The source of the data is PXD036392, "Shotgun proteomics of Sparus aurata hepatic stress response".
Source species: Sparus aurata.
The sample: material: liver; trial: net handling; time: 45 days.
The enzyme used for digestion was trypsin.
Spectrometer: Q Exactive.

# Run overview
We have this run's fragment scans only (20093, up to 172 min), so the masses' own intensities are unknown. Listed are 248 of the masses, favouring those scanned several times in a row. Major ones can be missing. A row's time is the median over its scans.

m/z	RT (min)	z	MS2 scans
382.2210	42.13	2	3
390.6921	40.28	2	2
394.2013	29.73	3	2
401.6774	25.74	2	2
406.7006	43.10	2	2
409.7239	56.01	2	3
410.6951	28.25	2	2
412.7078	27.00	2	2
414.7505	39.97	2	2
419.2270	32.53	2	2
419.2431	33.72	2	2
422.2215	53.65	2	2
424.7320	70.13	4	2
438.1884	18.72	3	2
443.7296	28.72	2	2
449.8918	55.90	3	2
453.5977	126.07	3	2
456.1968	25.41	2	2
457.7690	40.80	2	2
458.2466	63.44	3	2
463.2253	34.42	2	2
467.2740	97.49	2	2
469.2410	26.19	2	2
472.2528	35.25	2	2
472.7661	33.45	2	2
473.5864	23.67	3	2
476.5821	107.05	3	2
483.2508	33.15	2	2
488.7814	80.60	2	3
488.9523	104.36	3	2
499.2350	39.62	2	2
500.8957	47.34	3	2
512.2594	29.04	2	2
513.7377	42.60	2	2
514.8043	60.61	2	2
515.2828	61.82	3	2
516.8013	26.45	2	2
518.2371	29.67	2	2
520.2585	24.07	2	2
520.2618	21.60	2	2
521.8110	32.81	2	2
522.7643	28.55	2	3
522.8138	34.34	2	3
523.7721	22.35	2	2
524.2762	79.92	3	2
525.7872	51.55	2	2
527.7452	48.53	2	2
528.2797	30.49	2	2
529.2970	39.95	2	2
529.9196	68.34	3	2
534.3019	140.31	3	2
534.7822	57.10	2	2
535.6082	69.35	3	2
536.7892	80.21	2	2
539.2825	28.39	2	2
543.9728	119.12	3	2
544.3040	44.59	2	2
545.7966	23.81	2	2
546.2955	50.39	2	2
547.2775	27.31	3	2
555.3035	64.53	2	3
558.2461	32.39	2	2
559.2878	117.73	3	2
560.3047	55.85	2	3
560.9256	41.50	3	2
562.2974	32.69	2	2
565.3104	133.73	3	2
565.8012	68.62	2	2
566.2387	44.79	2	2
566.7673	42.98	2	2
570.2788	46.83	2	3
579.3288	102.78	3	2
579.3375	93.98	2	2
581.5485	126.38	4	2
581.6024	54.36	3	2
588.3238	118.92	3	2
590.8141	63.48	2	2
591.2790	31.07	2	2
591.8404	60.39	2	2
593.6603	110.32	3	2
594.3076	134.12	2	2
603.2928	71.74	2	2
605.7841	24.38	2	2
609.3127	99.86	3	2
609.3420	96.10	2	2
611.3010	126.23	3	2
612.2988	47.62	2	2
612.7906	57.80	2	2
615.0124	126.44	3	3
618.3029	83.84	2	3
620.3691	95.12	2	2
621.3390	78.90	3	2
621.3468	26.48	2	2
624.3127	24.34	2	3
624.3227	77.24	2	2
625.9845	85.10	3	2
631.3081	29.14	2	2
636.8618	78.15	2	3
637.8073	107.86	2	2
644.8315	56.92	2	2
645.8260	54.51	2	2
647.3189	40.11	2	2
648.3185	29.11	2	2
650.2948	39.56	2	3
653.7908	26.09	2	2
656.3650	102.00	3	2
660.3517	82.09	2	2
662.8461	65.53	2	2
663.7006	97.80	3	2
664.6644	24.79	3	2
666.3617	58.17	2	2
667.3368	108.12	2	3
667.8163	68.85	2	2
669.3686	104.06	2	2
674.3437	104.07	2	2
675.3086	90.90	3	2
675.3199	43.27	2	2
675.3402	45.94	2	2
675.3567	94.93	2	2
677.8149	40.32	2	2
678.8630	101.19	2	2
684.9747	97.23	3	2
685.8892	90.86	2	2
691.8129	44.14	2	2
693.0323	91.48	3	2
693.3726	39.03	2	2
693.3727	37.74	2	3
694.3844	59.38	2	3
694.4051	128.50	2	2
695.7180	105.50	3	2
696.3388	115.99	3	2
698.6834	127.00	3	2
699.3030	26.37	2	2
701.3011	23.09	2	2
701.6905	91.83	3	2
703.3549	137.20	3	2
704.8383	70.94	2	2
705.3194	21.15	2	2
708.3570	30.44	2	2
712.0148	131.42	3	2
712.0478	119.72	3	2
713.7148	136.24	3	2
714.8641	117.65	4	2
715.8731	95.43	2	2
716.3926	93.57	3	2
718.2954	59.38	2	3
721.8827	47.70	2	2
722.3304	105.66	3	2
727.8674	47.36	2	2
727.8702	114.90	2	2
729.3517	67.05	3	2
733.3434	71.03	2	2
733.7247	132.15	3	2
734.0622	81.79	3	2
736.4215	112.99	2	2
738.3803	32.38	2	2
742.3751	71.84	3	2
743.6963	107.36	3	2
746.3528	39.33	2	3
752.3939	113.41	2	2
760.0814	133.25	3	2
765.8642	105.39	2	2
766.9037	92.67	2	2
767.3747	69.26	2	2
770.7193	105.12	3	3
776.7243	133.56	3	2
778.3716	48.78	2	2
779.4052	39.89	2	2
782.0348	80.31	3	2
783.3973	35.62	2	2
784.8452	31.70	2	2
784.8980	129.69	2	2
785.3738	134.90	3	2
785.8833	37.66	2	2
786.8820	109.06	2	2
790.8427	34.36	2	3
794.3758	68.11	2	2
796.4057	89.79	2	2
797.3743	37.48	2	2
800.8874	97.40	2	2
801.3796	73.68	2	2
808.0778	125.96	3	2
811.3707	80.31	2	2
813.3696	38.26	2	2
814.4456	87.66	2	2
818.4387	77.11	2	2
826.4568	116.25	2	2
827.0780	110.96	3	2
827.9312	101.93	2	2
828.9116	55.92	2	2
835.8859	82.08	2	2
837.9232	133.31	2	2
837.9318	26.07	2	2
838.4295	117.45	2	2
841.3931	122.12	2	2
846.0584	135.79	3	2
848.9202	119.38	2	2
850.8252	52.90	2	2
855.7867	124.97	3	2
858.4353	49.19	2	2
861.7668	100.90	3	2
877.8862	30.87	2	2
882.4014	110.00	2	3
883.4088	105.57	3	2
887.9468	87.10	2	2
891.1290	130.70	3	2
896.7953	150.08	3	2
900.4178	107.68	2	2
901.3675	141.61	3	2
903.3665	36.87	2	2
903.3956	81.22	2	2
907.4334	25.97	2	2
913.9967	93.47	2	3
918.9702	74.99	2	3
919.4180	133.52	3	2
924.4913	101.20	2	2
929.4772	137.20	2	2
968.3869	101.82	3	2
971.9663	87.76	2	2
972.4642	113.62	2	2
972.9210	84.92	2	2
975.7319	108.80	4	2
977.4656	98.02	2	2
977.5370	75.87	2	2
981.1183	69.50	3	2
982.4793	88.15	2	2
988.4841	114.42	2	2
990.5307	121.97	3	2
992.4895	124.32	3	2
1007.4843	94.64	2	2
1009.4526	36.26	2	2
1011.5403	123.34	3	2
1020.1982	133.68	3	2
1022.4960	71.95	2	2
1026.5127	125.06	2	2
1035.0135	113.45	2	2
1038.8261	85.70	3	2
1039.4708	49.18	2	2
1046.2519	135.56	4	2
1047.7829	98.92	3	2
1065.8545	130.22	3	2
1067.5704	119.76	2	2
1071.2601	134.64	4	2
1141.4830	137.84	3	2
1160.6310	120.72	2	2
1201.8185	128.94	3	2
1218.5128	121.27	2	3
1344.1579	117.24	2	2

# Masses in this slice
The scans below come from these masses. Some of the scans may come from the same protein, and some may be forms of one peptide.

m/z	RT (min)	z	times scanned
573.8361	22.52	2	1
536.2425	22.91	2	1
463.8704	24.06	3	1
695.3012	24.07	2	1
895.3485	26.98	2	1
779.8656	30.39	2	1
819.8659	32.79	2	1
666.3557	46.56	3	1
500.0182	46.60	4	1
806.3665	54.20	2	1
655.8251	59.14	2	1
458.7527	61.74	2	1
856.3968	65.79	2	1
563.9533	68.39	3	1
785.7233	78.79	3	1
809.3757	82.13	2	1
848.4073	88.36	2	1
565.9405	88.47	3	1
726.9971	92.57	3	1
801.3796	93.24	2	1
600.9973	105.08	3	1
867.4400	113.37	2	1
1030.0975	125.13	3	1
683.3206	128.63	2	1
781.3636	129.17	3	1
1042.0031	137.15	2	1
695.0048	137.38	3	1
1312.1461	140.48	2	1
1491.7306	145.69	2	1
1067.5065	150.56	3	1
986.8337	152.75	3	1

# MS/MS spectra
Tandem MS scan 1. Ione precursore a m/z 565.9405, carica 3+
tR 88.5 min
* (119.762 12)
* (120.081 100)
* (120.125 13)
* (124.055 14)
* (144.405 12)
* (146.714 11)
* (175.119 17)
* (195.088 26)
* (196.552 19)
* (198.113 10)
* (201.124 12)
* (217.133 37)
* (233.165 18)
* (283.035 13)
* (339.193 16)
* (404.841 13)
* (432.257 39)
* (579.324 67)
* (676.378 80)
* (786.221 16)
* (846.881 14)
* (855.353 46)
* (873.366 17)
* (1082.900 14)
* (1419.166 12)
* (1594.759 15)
Candidates, best first:
1. VC(+57.02)FAHGGGSFPFTVGR (90%)
From: 2-amino-3-carboxymuconate-6-semialdehyde decarboxylase (ACMSD, A0A671VSR5)
Fragment ions: 120.081 imm F, 175.119 y1, 195.088 int HG, 201.124 int TV, 432.257 y4, 579.324 y5, 676.378 y6, 855.353 b9-H2O, 873.366 b9

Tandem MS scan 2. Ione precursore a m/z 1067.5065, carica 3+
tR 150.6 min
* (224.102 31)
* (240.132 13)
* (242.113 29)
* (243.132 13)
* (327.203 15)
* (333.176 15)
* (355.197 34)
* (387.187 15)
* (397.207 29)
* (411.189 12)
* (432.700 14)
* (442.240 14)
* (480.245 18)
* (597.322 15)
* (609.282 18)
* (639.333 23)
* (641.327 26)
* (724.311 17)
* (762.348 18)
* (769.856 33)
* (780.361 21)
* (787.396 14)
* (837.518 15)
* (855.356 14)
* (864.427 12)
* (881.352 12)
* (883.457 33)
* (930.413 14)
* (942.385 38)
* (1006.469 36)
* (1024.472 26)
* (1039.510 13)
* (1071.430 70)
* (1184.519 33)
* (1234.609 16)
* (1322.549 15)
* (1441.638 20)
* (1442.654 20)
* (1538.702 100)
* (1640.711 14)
Candidates, best first:
1. VMLGTDYPFPLGELEPGSLIESMDEFDAK (90%)
From: 2-amino-3-carboxymuconate-6-semialdehyde decarboxylase (ACMSD, A0A671VSR5)
Fragment ions: 224.102 int PGS-H2O, 242.113 int PGS, 243.132 int EL, 333.176 y3, 355.197 int PGSL, 387.187 int LGTD, 397.207 int PLGE, 480.245 y4, 597.322 int PGSLIE, 609.282 y5, 639.333 int PLGELE, 641.327 int PFPLGE, 724.311 y6, 762.348 b7-H2O, 769.856 y14^2, 780.361 b7, 855.356 y7, 942.385 y8, 1006.469 b9-H2O, 1024.472 b9, 1071.430 y9, 1184.519 y10, 1234.609 b11, 1441.638 y13, 1442.654 y13+i, 1538.702 y14

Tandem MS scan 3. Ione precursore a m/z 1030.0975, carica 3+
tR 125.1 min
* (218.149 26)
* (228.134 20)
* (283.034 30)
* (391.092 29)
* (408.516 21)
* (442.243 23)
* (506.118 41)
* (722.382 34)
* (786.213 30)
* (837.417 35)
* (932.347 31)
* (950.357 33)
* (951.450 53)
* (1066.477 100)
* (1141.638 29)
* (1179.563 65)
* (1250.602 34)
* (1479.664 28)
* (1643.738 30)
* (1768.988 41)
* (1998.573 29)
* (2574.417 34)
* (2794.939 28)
Candidates, best first:
1. TLDC(+57.02)DDM(+15.99)VYC(+57.02)GVYDNALDNDNYNLAK with an M+1 precursor (90%)
From: Glycogen debranching enzyme (AGL, A0A671UB96)
Fragment ions: 218.149 y2, 228.134 int NL, 391.092 int DC(+57.02)D, 506.118 int DC(+57.02)DD, 722.382 y6, 837.417 y7, 951.450 y8, 1066.477 y9, 1179.563 y10, 1250.602 y11, 1479.664 y13

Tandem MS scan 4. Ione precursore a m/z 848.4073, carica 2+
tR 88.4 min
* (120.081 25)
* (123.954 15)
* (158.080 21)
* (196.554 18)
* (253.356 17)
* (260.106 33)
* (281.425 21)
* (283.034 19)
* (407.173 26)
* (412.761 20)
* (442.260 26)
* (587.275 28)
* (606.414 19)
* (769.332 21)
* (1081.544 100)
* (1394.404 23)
Candidates, best first:
1. VC(+57.02)FAHGGGSFPFTVGR (60%)
From: 2-amino-3-carboxymuconate-6-semialdehyde decarboxylase (ACMSD, A0A671VSR5), if the peptide is right
Fragment ions: 120.081 imm F, 260.106 b2, 407.173 b3, 1081.544 y11

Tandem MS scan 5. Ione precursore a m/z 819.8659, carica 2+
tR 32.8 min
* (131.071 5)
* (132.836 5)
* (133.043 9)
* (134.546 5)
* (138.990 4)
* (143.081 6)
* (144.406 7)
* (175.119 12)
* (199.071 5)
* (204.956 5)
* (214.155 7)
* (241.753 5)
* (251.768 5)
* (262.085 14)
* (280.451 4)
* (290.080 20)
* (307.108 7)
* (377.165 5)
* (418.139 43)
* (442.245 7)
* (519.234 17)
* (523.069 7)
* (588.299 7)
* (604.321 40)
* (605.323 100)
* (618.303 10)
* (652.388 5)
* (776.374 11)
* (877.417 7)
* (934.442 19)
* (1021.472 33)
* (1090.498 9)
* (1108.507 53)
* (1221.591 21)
Candidates, best first:
1. C(+57.02)EQLSSGTSAVC(+57.02)SPR (99%)
From: Acylamino-acid-releasing enzyme (apeh, A0A671UZN5)
Fragment ions: 133.043 a1, 175.119 y1, 262.085 a2, 290.080 b2, 418.139 b3, 519.234 y4, 618.303 y5, 776.374 y7, 877.417 y8, 934.442 y9, 1021.472 y10, 1090.498 y11-H2O, 1108.507 y11, 1221.591 y12

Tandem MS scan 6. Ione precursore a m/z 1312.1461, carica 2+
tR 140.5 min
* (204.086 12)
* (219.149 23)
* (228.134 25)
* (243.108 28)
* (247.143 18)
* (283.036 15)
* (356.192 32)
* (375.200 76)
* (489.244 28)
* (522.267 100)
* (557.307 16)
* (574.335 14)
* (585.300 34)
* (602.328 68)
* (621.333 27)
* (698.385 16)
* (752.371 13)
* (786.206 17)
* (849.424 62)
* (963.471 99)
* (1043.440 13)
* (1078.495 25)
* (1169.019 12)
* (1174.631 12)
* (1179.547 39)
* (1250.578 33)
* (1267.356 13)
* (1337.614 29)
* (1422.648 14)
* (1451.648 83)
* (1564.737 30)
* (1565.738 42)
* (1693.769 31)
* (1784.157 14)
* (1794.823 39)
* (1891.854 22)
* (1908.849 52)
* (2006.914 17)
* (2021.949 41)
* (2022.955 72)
Candidates, best first:
1. FVQNIINTEINSATDNPMVFAER (99%)
From: Histidine ammonia-lyase (HAL, A0A671U271)
Fragment ions: 219.149 a2, 228.134 int VQ, 243.108 int QN, 247.143 b2, 356.192 int QNI, 375.200 b3, 489.244 b4, 522.267 y4, 574.335 a5, 585.300 b5-NH3, 602.328 b5, 621.333 y5, 698.385 b6-NH3, 752.371 y6, 849.424 y7, 963.471 y8, 1078.495 y9, 1179.547 y10, 1250.578 y11, 1337.614 y12, 1451.648 y13, 1564.737 y14, 1565.738 y14+i, 1693.769 y15, 1794.823 y16, 1891.854 y17-NH3, 1908.849 y17, 2021.949 y18, 2022.955 y18+i

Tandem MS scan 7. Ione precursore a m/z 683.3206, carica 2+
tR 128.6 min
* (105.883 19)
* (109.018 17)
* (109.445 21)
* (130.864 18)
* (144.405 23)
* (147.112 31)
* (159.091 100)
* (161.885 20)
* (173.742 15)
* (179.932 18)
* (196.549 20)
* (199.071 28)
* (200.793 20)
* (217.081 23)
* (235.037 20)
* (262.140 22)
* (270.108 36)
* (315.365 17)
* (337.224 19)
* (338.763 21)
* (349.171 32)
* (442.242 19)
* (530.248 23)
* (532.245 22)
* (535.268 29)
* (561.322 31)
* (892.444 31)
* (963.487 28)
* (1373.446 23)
Candidates, best first:
1. DTWAAMESLVDK (99%)
From: alcohol dehydrogenase (NADP(+)) (akr1a1a, A0A671VS04)
Fragment ions: 147.112 y1, 159.091 imm W, 199.071 b2-H2O, 217.081 b2, 262.140 y2, 561.322 y5, 892.444 y8, 963.487 y9

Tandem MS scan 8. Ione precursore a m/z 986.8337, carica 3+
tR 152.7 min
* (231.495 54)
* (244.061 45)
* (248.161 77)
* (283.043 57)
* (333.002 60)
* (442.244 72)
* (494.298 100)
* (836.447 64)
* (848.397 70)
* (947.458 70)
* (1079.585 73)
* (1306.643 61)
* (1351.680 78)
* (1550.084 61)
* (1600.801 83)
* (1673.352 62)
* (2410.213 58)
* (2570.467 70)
Candidates, best first:
1. TVC(+57.02)PNLYVVAELFTGSEELDNIFVTK (60%)
From: a variant or close relative of Glycogen debranching enzyme (AGL, A0A671UB96), if the peptide is right
Fragment ions: 248.161 y2, 494.298 y4, 836.447 y7, 848.397 b7, 947.458 b8, 1351.680 y12

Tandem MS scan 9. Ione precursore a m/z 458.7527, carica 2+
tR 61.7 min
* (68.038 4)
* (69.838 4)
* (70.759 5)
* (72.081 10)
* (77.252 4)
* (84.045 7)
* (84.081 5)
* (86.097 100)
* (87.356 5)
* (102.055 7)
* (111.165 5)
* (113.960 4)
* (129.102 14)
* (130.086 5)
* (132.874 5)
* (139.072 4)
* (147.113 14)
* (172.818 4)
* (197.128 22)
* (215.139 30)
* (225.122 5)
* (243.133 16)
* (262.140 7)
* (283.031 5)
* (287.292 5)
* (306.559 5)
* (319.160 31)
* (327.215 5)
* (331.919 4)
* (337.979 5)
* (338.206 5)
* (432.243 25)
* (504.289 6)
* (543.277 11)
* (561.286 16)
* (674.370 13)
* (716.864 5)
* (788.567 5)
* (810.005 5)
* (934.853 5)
Candidates, best first:
1. ELLELGDK (99%)
From: Fumarylacetoacetate hydrolase domain containing 2A (FAHD2A, A0A671U587)
Fragment ions: 84.045 imm E-H2O, 84.081 imm K-NH3, 86.097 imm L/I, 102.055 a1, 129.102 y1-H2O, 130.086 y1-NH3, 147.113 y1, 215.139 a2, 225.122 b2-H2O, 243.133 b2, 262.140 y2, 319.160 y3, 338.206 b3-H2O, 432.243 y4, 543.277 y5-H2O, 561.286 y5, 674.370 y6

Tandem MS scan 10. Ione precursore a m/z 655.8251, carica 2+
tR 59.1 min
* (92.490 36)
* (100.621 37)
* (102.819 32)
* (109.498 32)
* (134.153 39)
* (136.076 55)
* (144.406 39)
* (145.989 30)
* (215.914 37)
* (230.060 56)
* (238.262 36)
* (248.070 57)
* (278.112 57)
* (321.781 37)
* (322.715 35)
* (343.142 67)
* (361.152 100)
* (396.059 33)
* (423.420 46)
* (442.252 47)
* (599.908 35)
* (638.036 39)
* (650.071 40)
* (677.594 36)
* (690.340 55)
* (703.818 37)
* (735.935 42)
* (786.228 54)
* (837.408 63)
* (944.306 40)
Candidates, best first:
1. C(+57.02)SLIFANQTEK (90%)
From: NADH-cytochrome b5 reductase (LOC115585987, A0A671VNW4)
Fragment ions: 230.060 b2-H2O, 248.070 b2, 343.142 b3-H2O, 361.152 b3, 690.340 y6, 837.408 y7

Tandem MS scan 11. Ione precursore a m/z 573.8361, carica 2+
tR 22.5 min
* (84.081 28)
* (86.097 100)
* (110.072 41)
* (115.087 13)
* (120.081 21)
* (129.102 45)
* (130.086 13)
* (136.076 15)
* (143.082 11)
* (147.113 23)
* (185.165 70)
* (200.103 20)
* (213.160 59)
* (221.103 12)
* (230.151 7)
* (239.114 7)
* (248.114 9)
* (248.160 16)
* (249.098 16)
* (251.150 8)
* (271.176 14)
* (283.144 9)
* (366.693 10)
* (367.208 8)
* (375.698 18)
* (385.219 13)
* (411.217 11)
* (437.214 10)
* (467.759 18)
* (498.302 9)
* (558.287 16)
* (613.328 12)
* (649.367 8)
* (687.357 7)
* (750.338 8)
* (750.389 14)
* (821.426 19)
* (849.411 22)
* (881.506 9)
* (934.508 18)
Candidates, best first:
1. IVIAHDIHTK (99%)
From: N-acetyltaurine hydrolase (PTER, A0A671VWX0)
Fragment ions: 84.081 imm K-NH3, 86.097 imm L/I, 110.072 imm H, 129.102 y1-H2O, 130.086 y1-NH3, 147.113 y1, 185.165 a2, 213.160 b2, 221.103 int HT-H2O, 230.151 y2-H2O, 239.114 int HT, 248.160 y2, 251.150 int IH, 366.693 y6-H2O^2, 367.208 y3-H2O, 375.698 y6^2, 385.219 y3, 411.217 y7^2, 437.214 int IAHD, 467.759 y8^2, 498.302 y4, 613.328 y5, 649.367 b6, 750.389 y6, 821.426 y7, 881.506 b8-H2O, 934.508 y8

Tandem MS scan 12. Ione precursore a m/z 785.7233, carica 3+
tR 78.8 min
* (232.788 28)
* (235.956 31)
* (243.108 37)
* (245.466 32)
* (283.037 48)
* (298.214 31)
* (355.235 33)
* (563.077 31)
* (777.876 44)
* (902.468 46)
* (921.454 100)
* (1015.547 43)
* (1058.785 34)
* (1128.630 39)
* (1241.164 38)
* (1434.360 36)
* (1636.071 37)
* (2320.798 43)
Candidates, best first:
1. QNPYAC(+57.02)HENLLLQQETAAVR (60%)
From: N-acetyltaurine hydrolase (PTER, A0A671VWX0), if the peptide is right
Fragment ions: 243.108 b2, 355.235 int LLQ, 902.468 y8, 1015.547 y9, 1128.630 y10

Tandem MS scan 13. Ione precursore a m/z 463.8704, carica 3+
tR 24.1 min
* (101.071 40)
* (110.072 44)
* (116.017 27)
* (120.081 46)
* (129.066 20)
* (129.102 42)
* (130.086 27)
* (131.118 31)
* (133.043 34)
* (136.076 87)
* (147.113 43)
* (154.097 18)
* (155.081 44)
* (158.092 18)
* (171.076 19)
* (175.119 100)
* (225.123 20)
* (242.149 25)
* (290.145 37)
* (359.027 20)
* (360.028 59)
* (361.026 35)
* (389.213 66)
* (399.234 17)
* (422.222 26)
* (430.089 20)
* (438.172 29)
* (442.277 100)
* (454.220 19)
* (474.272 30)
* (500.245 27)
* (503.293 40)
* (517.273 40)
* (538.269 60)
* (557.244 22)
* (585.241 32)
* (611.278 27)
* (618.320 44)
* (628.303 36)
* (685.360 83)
Candidates, best first:
1. DQHGFC(+57.02)QQVDR (99%)
From: long-chain-fatty-acid--CoA ligase (SLC27A6, A0A671W167)
Fragment ions: 101.071 imm Q, 110.072 imm H, 120.081 imm F, 133.043 imm C(cam), 158.092 y1-NH3, 175.119 y1, 290.145 y2, 389.213 y3, 438.172 b4, 500.245 y4-NH3, 517.273 y4, 557.244 a5, 585.241 b5, 628.303 y5-NH3

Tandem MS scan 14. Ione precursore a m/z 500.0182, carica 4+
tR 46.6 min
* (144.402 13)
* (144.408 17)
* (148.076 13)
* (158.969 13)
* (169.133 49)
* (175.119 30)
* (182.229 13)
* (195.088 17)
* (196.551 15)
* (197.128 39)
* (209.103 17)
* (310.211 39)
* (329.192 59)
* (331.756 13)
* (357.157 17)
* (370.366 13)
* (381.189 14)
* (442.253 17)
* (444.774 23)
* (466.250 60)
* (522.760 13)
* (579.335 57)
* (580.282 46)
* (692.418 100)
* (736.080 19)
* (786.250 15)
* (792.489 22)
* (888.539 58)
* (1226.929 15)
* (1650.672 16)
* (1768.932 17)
Candidates, best first:
1. ATAHAQAQLGC(+57.02)PVIIHPGR (90%)
From: N-acetyltaurine hydrolase (PTER, A0A671VWX0)
Fragment ions: 169.133 int PV-CO, 175.119 y1, 197.128 int PV, 209.103 int AH, 310.211 int PVI, 329.192 y3, 357.157 int C(+57.02)PV, 381.189 b4, 444.774 y8^2, 466.250 y4, 579.335 y5, 580.282 b6, 692.418 y6, 888.539 y8

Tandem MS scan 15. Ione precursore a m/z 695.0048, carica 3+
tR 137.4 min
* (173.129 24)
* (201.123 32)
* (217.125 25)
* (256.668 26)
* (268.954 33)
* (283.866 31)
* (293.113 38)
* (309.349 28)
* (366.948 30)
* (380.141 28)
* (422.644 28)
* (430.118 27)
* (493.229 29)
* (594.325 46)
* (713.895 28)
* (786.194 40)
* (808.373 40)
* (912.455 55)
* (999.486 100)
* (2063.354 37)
Candidates, best first:
1. VTYEVTDYISGGGFSNVFK (90%)
From: Tripeptidyl-peptidase 1 (TPP1, A0A671XNG4)
Fragment ions: 173.129 a2, 201.123 b2, 293.113 int YE, 380.141 int TDY, 493.229 b4, 594.325 y5, 808.373 b7, 912.455 y9, 999.486 y10

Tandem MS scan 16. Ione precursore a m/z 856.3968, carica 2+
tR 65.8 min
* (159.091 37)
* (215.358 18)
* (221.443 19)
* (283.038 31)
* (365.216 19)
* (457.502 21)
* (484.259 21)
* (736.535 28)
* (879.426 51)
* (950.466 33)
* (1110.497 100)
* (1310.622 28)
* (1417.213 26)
Candidates, best first:
1. WSQSLC(+57.02)AGEQQYVR (90%)
From: Cytosolic phospholipase A2 gamma-like (LOC115595921, A0A671V3E2)
Fragment ions: 159.091 imm W, 879.426 y7, 950.466 y8, 1110.497 y9, 1310.622 y11

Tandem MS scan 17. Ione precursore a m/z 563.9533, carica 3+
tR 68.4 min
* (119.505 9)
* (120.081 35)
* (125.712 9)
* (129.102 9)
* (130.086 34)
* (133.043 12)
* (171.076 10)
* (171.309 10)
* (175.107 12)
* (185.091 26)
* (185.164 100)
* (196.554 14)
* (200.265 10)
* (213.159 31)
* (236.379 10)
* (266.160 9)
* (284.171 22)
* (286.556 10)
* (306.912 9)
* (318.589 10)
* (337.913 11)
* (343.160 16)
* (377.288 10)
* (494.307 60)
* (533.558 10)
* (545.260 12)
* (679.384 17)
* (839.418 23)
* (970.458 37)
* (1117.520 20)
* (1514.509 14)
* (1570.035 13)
Candidates, best first:
1. LVTTSAFMC(+57.02)NAPIHK (99%)
From: Si:ch211-153b23.5 (si:ch211-153b23.5, A0A671W9C1)
Fragment ions: 120.081 imm F, 129.102 y1-H2O, 130.086 y1-NH3, 133.043 imm C(cam), 185.164 a2, 213.159 b2, 266.160 y2-H2O, 284.171 y2, 494.307 y4, 679.384 y6, 839.418 y7, 970.458 y8, 1117.520 y9

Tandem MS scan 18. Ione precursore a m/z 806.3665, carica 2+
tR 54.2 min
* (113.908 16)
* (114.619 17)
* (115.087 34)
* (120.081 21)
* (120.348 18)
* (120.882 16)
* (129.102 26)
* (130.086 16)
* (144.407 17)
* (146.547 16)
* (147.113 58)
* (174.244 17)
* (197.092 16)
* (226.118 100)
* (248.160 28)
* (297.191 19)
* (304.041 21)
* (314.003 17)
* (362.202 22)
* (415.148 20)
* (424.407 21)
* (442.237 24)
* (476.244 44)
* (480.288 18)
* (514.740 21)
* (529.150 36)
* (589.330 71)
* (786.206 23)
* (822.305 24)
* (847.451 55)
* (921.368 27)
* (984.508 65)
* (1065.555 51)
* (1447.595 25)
Candidates, best first:
1. C(+39.99)C(+57.02)PQVHGVTNDTIK (90%)
From: Histidine ammonia-lyase (HAL, A0A671U271)
Fragment ions: 129.102 y1-H2O, 130.086 y1-NH3, 147.113 y1, 304.041 b2, 529.150 b4, 822.305 b7, 847.451 y8, 921.368 b8, 984.508 y9, 1447.595 b13-H2O

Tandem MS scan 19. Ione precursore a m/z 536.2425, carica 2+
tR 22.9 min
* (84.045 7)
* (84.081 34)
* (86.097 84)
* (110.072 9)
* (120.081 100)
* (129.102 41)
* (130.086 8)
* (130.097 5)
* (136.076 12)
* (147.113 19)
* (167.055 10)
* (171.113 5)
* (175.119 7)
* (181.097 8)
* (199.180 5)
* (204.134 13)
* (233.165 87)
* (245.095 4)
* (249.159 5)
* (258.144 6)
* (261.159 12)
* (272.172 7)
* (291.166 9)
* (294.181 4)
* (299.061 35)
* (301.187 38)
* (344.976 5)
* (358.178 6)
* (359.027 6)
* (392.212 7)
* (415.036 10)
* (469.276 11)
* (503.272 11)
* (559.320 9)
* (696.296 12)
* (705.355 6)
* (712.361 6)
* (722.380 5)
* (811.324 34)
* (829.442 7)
Candidates, best first:
1. FIDC(+57.02)GSTSGK (99%)
From: NPC intracellular cholesterol transporter 2 (NPC2, A0A671U8U5)
Fragment ions: 84.081 imm K-NH3, 86.097 imm L/I, 120.081 imm F, 129.102 y1-H2O, 130.086 y1-NH3, 147.113 y1, 204.134 y2, 233.165 a2, 261.159 b2, 291.166 y3, 358.178 b3-H2O, 392.212 y4, 696.296 y7, 811.324 y8

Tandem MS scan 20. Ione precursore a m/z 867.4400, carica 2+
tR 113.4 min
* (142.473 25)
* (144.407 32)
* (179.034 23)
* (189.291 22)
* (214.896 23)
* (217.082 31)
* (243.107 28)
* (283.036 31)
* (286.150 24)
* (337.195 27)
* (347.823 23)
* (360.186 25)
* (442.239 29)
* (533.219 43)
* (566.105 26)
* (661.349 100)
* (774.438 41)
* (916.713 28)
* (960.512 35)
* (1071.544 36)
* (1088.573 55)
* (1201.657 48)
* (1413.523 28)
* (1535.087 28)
Candidates, best first:
1. DTTNTIQWLGQESLK (90%)
From: Histidine ammonia-lyase (HAL, A0A671U271)
Fragment ions: 217.082 b2, 533.219 b5, 661.349 y6, 774.438 y7, 960.512 y8, 1071.544 y9-NH3, 1088.573 y9, 1201.657 y10

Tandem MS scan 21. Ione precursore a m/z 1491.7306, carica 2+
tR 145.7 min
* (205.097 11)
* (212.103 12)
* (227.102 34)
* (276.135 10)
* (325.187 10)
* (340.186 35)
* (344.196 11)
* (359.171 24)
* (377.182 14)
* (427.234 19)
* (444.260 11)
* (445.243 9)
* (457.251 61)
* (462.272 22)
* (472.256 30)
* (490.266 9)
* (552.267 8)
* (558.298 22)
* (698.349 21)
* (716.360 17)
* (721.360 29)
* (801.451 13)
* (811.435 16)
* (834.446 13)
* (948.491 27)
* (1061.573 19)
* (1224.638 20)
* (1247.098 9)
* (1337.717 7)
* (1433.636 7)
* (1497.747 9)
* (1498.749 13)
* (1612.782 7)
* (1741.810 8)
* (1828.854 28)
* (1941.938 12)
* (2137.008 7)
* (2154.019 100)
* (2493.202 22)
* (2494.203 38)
Candidates, best first:
1. FGATLPEIPDISEDC(+57.02)LYLNIYTPANR (99%)
From: Carboxylesterase type B domain-containing protein (A0A671U713)
Fragment ions: 205.097 b2, 227.102 int PE, 276.135 b3, 340.186 int LPE, 359.171 b4-H2O, 377.182 b4, 457.251 y4, 462.272 a5, 472.256 b5-H2O, 490.266 b5, 552.267 int PEIPD, 558.298 y5, 698.349 b7-H2O, 716.360 b7, 721.360 y6, 811.435 b8-H2O, 834.446 y7, 948.491 y8, 1061.573 y9, 1224.638 y10, 1247.098 y21^2, 1337.717 y11, 1497.747 y12, 1498.749 y12+i, 1612.782 y13, 1741.810 y14, 1828.854 y15, 1941.938 y16, 2137.008 y18-NH3, 2154.019 y18, 2493.202 y21, 2494.203 y21+i

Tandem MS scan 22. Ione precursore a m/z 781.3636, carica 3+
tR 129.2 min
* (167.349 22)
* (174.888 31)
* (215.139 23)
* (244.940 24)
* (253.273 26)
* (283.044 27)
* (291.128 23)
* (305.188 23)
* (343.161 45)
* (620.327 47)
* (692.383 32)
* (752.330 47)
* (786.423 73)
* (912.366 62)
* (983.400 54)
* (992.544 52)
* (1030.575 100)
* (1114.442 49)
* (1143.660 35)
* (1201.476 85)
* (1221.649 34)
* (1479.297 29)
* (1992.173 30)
Candidates, best first:
1. SALDSLPSSAIVSMAC(+57.02)C(+57.02)ATGSTR (60%)
From: Glycogen debranching enzyme (AGL, A0A671UB96), if the peptide is right
Fragment ions: 343.161 int PSSA, 752.330 y7, 912.366 y8, 983.400 y9, 1114.442 y10, 1201.476 y11

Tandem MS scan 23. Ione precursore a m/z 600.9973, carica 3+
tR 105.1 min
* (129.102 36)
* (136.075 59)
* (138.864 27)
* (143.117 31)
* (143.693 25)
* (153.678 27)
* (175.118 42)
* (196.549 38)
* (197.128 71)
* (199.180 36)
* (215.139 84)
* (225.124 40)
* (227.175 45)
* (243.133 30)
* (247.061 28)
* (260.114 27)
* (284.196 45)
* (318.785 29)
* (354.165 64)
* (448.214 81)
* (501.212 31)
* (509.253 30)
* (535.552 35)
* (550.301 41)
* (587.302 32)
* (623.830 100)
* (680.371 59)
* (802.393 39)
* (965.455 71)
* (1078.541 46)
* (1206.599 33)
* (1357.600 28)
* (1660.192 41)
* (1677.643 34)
Candidates, best first:
1. ILGIPTQLYSQHFQR (99%)
From: Pre-mRNA-processing factor 39 (PRPF39, A0A671YNW2)
Fragment ions: 136.075 imm Y, 175.118 y1, 199.180 a2, 227.175 b2, 284.196 b3, 587.302 y4, 802.393 y6, 965.455 y7, 1078.541 y8, 1206.599 y9

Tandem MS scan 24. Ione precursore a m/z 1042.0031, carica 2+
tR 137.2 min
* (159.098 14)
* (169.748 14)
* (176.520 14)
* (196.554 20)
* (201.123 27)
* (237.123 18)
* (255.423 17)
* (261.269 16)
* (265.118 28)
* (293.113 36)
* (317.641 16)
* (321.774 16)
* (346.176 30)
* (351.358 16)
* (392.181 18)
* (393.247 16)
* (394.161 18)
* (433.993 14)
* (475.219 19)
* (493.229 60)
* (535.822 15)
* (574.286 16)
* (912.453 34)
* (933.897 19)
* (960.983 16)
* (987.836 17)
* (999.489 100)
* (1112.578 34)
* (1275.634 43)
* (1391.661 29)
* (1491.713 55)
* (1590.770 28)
Same neutral mass as scan 15, at another charge and at about the same time. Shared peaks include scan 15's b2, b4, y9 and y10.
Candidates, best first:
1. VTYEVTDYISGGGFSNVFK (90%)
From: Tripeptidyl-peptidase 1 (TPP1, A0A671XNG4)
Fragment ions: 201.123 b2, 237.123 int TY-CO, 265.118 int TY, 293.113 int YE, 346.176 b3-H2O, 392.181 int YEV, 393.247 y3, 394.161 int TYE, 475.219 b4-H2O, 493.229 b4, 574.286 b5-H2O, 912.453 y9, 999.489 y10, 1112.578 y11, 1275.634 y12, 1491.713 y14, 1590.770 y15

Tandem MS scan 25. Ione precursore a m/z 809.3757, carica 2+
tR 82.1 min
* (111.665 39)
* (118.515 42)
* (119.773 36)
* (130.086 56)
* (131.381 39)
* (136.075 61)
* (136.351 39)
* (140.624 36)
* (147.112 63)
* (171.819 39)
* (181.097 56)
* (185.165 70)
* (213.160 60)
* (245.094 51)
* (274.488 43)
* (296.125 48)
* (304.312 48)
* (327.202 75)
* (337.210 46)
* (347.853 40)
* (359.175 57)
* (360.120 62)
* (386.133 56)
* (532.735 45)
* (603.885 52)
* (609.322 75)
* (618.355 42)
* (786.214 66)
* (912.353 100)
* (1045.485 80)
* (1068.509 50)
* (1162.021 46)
Candidates, best first:
1. M(+15.99)PDYQTSAVDAYLK (90%)
From: Tripeptidyl-peptidase 1 (TPP1, A0A671XNG4)
Fragment ions: 130.086 y1-NH3, 136.075 imm Y, 147.112 y1, 181.097 b2-CH4SO, 245.094 b2, 296.125 b3-CH4SO, 360.120 b3, 609.322 y5

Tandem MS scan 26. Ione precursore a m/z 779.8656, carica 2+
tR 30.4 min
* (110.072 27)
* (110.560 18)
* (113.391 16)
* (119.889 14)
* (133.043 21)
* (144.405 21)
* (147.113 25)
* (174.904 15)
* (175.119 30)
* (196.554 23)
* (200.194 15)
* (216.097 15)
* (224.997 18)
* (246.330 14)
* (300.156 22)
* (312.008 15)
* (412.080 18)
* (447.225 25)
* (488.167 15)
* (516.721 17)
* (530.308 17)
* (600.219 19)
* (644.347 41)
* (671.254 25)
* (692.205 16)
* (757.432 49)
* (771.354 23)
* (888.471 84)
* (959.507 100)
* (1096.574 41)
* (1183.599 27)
Candidates, best first:
1. TNC(+57.02)SHAMLNINQR (99%)
From: Arginine--tRNA ligase, cytoplasmic (RARS1, A0A671U902)
Fragment ions: 110.072 imm H, 133.043 imm C(cam), 175.119 y1, 216.097 b2, 530.308 y4, 600.219 b5, 644.347 y5, 671.254 b6, 757.432 y6, 771.354 precursor-NH3^2, 888.471 y7, 959.507 y8, 1096.574 y9, 1183.599 y10

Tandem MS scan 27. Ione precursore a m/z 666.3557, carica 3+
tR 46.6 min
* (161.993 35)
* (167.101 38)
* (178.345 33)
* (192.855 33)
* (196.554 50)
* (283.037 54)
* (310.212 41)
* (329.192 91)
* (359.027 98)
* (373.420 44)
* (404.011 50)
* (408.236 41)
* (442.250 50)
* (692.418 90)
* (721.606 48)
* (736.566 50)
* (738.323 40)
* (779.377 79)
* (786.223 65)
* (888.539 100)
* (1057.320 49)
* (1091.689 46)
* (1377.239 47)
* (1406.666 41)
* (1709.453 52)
Same neutral mass as scan 14, at another charge and at about the same time. The peaks in common include scan 14's y3, y6 and y8.
Candidates, best first:
1. ATAHAQAQLGC(+57.02)PVIIHPGR (60%)
From: N-acetyltaurine hydrolase (PTER, A0A671VWX0), if the peptide is right
Fragment ions: 310.212 int PVI, 329.192 y3, 692.418 y6, 779.377 b8, 888.539 y8

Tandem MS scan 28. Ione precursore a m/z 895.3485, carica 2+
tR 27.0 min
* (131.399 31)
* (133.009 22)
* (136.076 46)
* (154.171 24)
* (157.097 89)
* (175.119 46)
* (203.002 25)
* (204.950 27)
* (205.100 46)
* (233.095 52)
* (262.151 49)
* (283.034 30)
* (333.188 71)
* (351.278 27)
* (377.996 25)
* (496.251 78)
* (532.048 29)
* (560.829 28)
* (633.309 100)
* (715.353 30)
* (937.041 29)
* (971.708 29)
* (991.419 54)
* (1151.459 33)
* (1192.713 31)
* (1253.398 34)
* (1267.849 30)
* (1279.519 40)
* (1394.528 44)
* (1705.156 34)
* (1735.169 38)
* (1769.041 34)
Candidates, best first:
1. TMYDQC(+57.02)NEDHYASR (99%)
From: Transmembrane protein 176 (tmem176, A0A671UYY4)
Fragment ions: 136.076 imm Y, 175.119 y1, 205.100 a2, 233.095 b2, 262.151 y2, 333.188 y3, 496.251 y4, 633.309 y5, 991.419 y8, 1151.459 y9, 1279.519 y10, 1394.528 y11

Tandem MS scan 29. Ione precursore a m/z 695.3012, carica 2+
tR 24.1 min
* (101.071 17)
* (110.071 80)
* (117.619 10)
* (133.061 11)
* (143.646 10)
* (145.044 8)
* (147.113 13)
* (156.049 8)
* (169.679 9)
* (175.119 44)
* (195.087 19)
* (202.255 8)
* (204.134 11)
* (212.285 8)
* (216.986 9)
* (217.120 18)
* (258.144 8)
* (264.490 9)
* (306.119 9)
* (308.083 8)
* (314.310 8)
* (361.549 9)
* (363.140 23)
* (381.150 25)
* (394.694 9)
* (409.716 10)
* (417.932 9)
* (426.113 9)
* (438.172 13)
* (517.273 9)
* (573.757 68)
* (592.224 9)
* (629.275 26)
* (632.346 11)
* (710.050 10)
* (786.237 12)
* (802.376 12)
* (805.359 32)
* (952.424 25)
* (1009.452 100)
Same neutral mass as scan 13, in a different charge state and at about the same time. Shared peaks include that scan's b4, y1 and y4.
Candidates, best first:
1. DQHGFC(+57.02)QQVDR (99%)
From: long-chain-fatty-acid--CoA ligase (SLC27A6, A0A671W167)
Fragment ions: 101.071 imm Q, 110.071 imm H, 175.119 y1, 195.087 int HG, 363.140 b3-H2O, 381.150 b3, 438.172 b4, 517.273 y4, 573.757 y9^2, 629.275 y10-NH3^2, 805.359 y6, 952.424 y7, 1009.452 y8

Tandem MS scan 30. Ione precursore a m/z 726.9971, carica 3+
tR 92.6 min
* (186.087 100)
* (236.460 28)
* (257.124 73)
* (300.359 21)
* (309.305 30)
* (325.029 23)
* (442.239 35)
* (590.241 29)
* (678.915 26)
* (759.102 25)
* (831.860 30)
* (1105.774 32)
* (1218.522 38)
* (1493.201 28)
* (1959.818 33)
Candidates, best first:
1. GQALFDVTEGC(+57.02)HLSC(+57.02)LDEK (60%)
From: Tripeptidyl-peptidase 1 (TPP1, A0A671XNG4), if the peptide is right
Fragment ions: 186.087 b2, 257.124 b3, 831.860 y14^2, 1218.522 y10

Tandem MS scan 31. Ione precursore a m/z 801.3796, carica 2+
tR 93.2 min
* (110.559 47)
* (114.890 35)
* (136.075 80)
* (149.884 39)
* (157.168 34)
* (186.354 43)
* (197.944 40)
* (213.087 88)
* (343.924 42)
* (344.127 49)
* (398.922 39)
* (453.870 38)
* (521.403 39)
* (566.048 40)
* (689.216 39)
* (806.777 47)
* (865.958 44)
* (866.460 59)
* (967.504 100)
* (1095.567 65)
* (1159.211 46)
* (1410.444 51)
Candidates, best first:
1. MPDYQTSAVDAYLK (90%)
From: Tripeptidyl-peptidase 1 (TPP1, A0A671XNG4)
Fragment ions: 136.075 imm Y, 344.127 b3, 866.460 y8, 967.504 y9, 1095.567 y10

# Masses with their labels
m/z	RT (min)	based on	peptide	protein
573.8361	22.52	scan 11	IVIAHDIHTK	PTER
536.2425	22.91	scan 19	FIDC(+57.02)GSTSGK	NPC2
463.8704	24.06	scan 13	DQHGFC(+57.02)QQVDR	SLC27A6
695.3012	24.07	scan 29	DQHGFC(+57.02)QQVDR	SLC27A6
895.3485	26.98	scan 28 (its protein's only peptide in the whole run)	TMYDQC(+57.02)NEDHYASR	tmem176 (rests on one peptide)
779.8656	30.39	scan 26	TNC(+57.02)SHAMLNINQR	RARS1
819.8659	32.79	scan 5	C(+57.02)EQLSSGTSAVC(+57.02)SPR	apeh
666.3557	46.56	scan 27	ATAHAQAQLGC(+57.02)PVIIHPGR (uncertain)	PTER, if the peptide is right
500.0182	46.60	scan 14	ATAHAQAQLGC(+57.02)PVIIHPGR	PTER
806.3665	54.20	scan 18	C(+39.99)C(+57.02)PQVHGVTNDTIK	HAL
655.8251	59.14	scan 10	C(+57.02)SLIFANQTEK	NADH-cytochrome b5 reductase (A0A671VNW4)
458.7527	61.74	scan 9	ELLELGDK	FAHD2A
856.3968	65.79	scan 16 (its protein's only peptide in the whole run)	WSQSLC(+57.02)AGEQQYVR	Cytosolic phospholipase A2 gamma-like (A0A671V3E2) (rests on one peptide)
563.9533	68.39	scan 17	LVTTSAFMC(+57.02)NAPIHK	si:ch211-153b23.5
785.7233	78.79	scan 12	QNPYAC(+57.02)HENLLLQQETAAVR (uncertain)	PTER, if the peptide is right
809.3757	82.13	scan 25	M(+15.99)PDYQTSAVDAYLK	TPP1
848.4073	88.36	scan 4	VC(+57.02)FAHGGGSFPFTVGR (uncertain)	ACMSD, if the peptide is right
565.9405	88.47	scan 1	VC(+57.02)FAHGGGSFPFTVGR	ACMSD
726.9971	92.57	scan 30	GQALFDVTEGC(+57.02)HLSC(+57.02)LDEK (uncertain)	TPP1, if the peptide is right
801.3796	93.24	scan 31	MPDYQTSAVDAYLK	TPP1
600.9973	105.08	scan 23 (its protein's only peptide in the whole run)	ILGIPTQLYSQHFQR	PRPF39 (rests on one peptide)
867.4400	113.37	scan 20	DTTNTIQWLGQESLK	HAL
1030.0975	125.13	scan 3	TLDC(+57.02)DDM(+15.99)VYC(+57.02)GVYDNALDNDNYNLAK with an M+1 precursor	AGL
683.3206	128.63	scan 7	DTWAAMESLVDK	akr1a1a
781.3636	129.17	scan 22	SALDSLPSSAIVSMAC(+57.02)C(+57.02)ATGSTR (uncertain)	AGL, if the peptide is right
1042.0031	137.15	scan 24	VTYEVTDYISGGGFSNVFK	TPP1
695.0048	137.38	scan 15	VTYEVTDYISGGGFSNVFK	TPP1
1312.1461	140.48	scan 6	FVQNIINTEINSATDNPMVFAER	HAL
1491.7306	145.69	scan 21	FGATLPEIPDISEDC(+57.02)LYLNIYTPANR	Carboxylesterase type B domain-containing protein (A0A671U713)
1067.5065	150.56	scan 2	VMLGTDYPFPLGELEPGSLIESMDEFDAK	ACMSD
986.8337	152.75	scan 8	TVC(+57.02)PNLYVVAELFTGSEELDNIFVTK (uncertain)	a variant or close relative of AGL, if the peptide is right

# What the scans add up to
- Scans 1 and 2: 2 peptides of 2-amino-3-carboxymuconate-6-semialdehyde decarboxylase (ACMSD, A0A671VSR5). These scans cover residues 220-235 and 286-314 of its 336 residues. Scan 4 may belong here too.
- Scans 6, 18 and 20: 3 peptides of Histidine ammonia-lyase (HAL, A0A671U271). These scans cover residues 19-33 and 429-465 of its 684 residues.
- Scans 11 and 14: 2 peptides of N-acetyltaurine hydrolase (PTER, A0A671VWX0). These scans cover residues 186-204 and 293-302 of its 349 residues. Scans 12 and 27 may belong here too.
- Scans 15, 24, 25 and 31: 2 peptides of Tripeptidyl-peptidase 1 (TPP1, A0A671XNG4). These scans cover residues 408-440 of its 573 residues. Scan 30 may belong here too.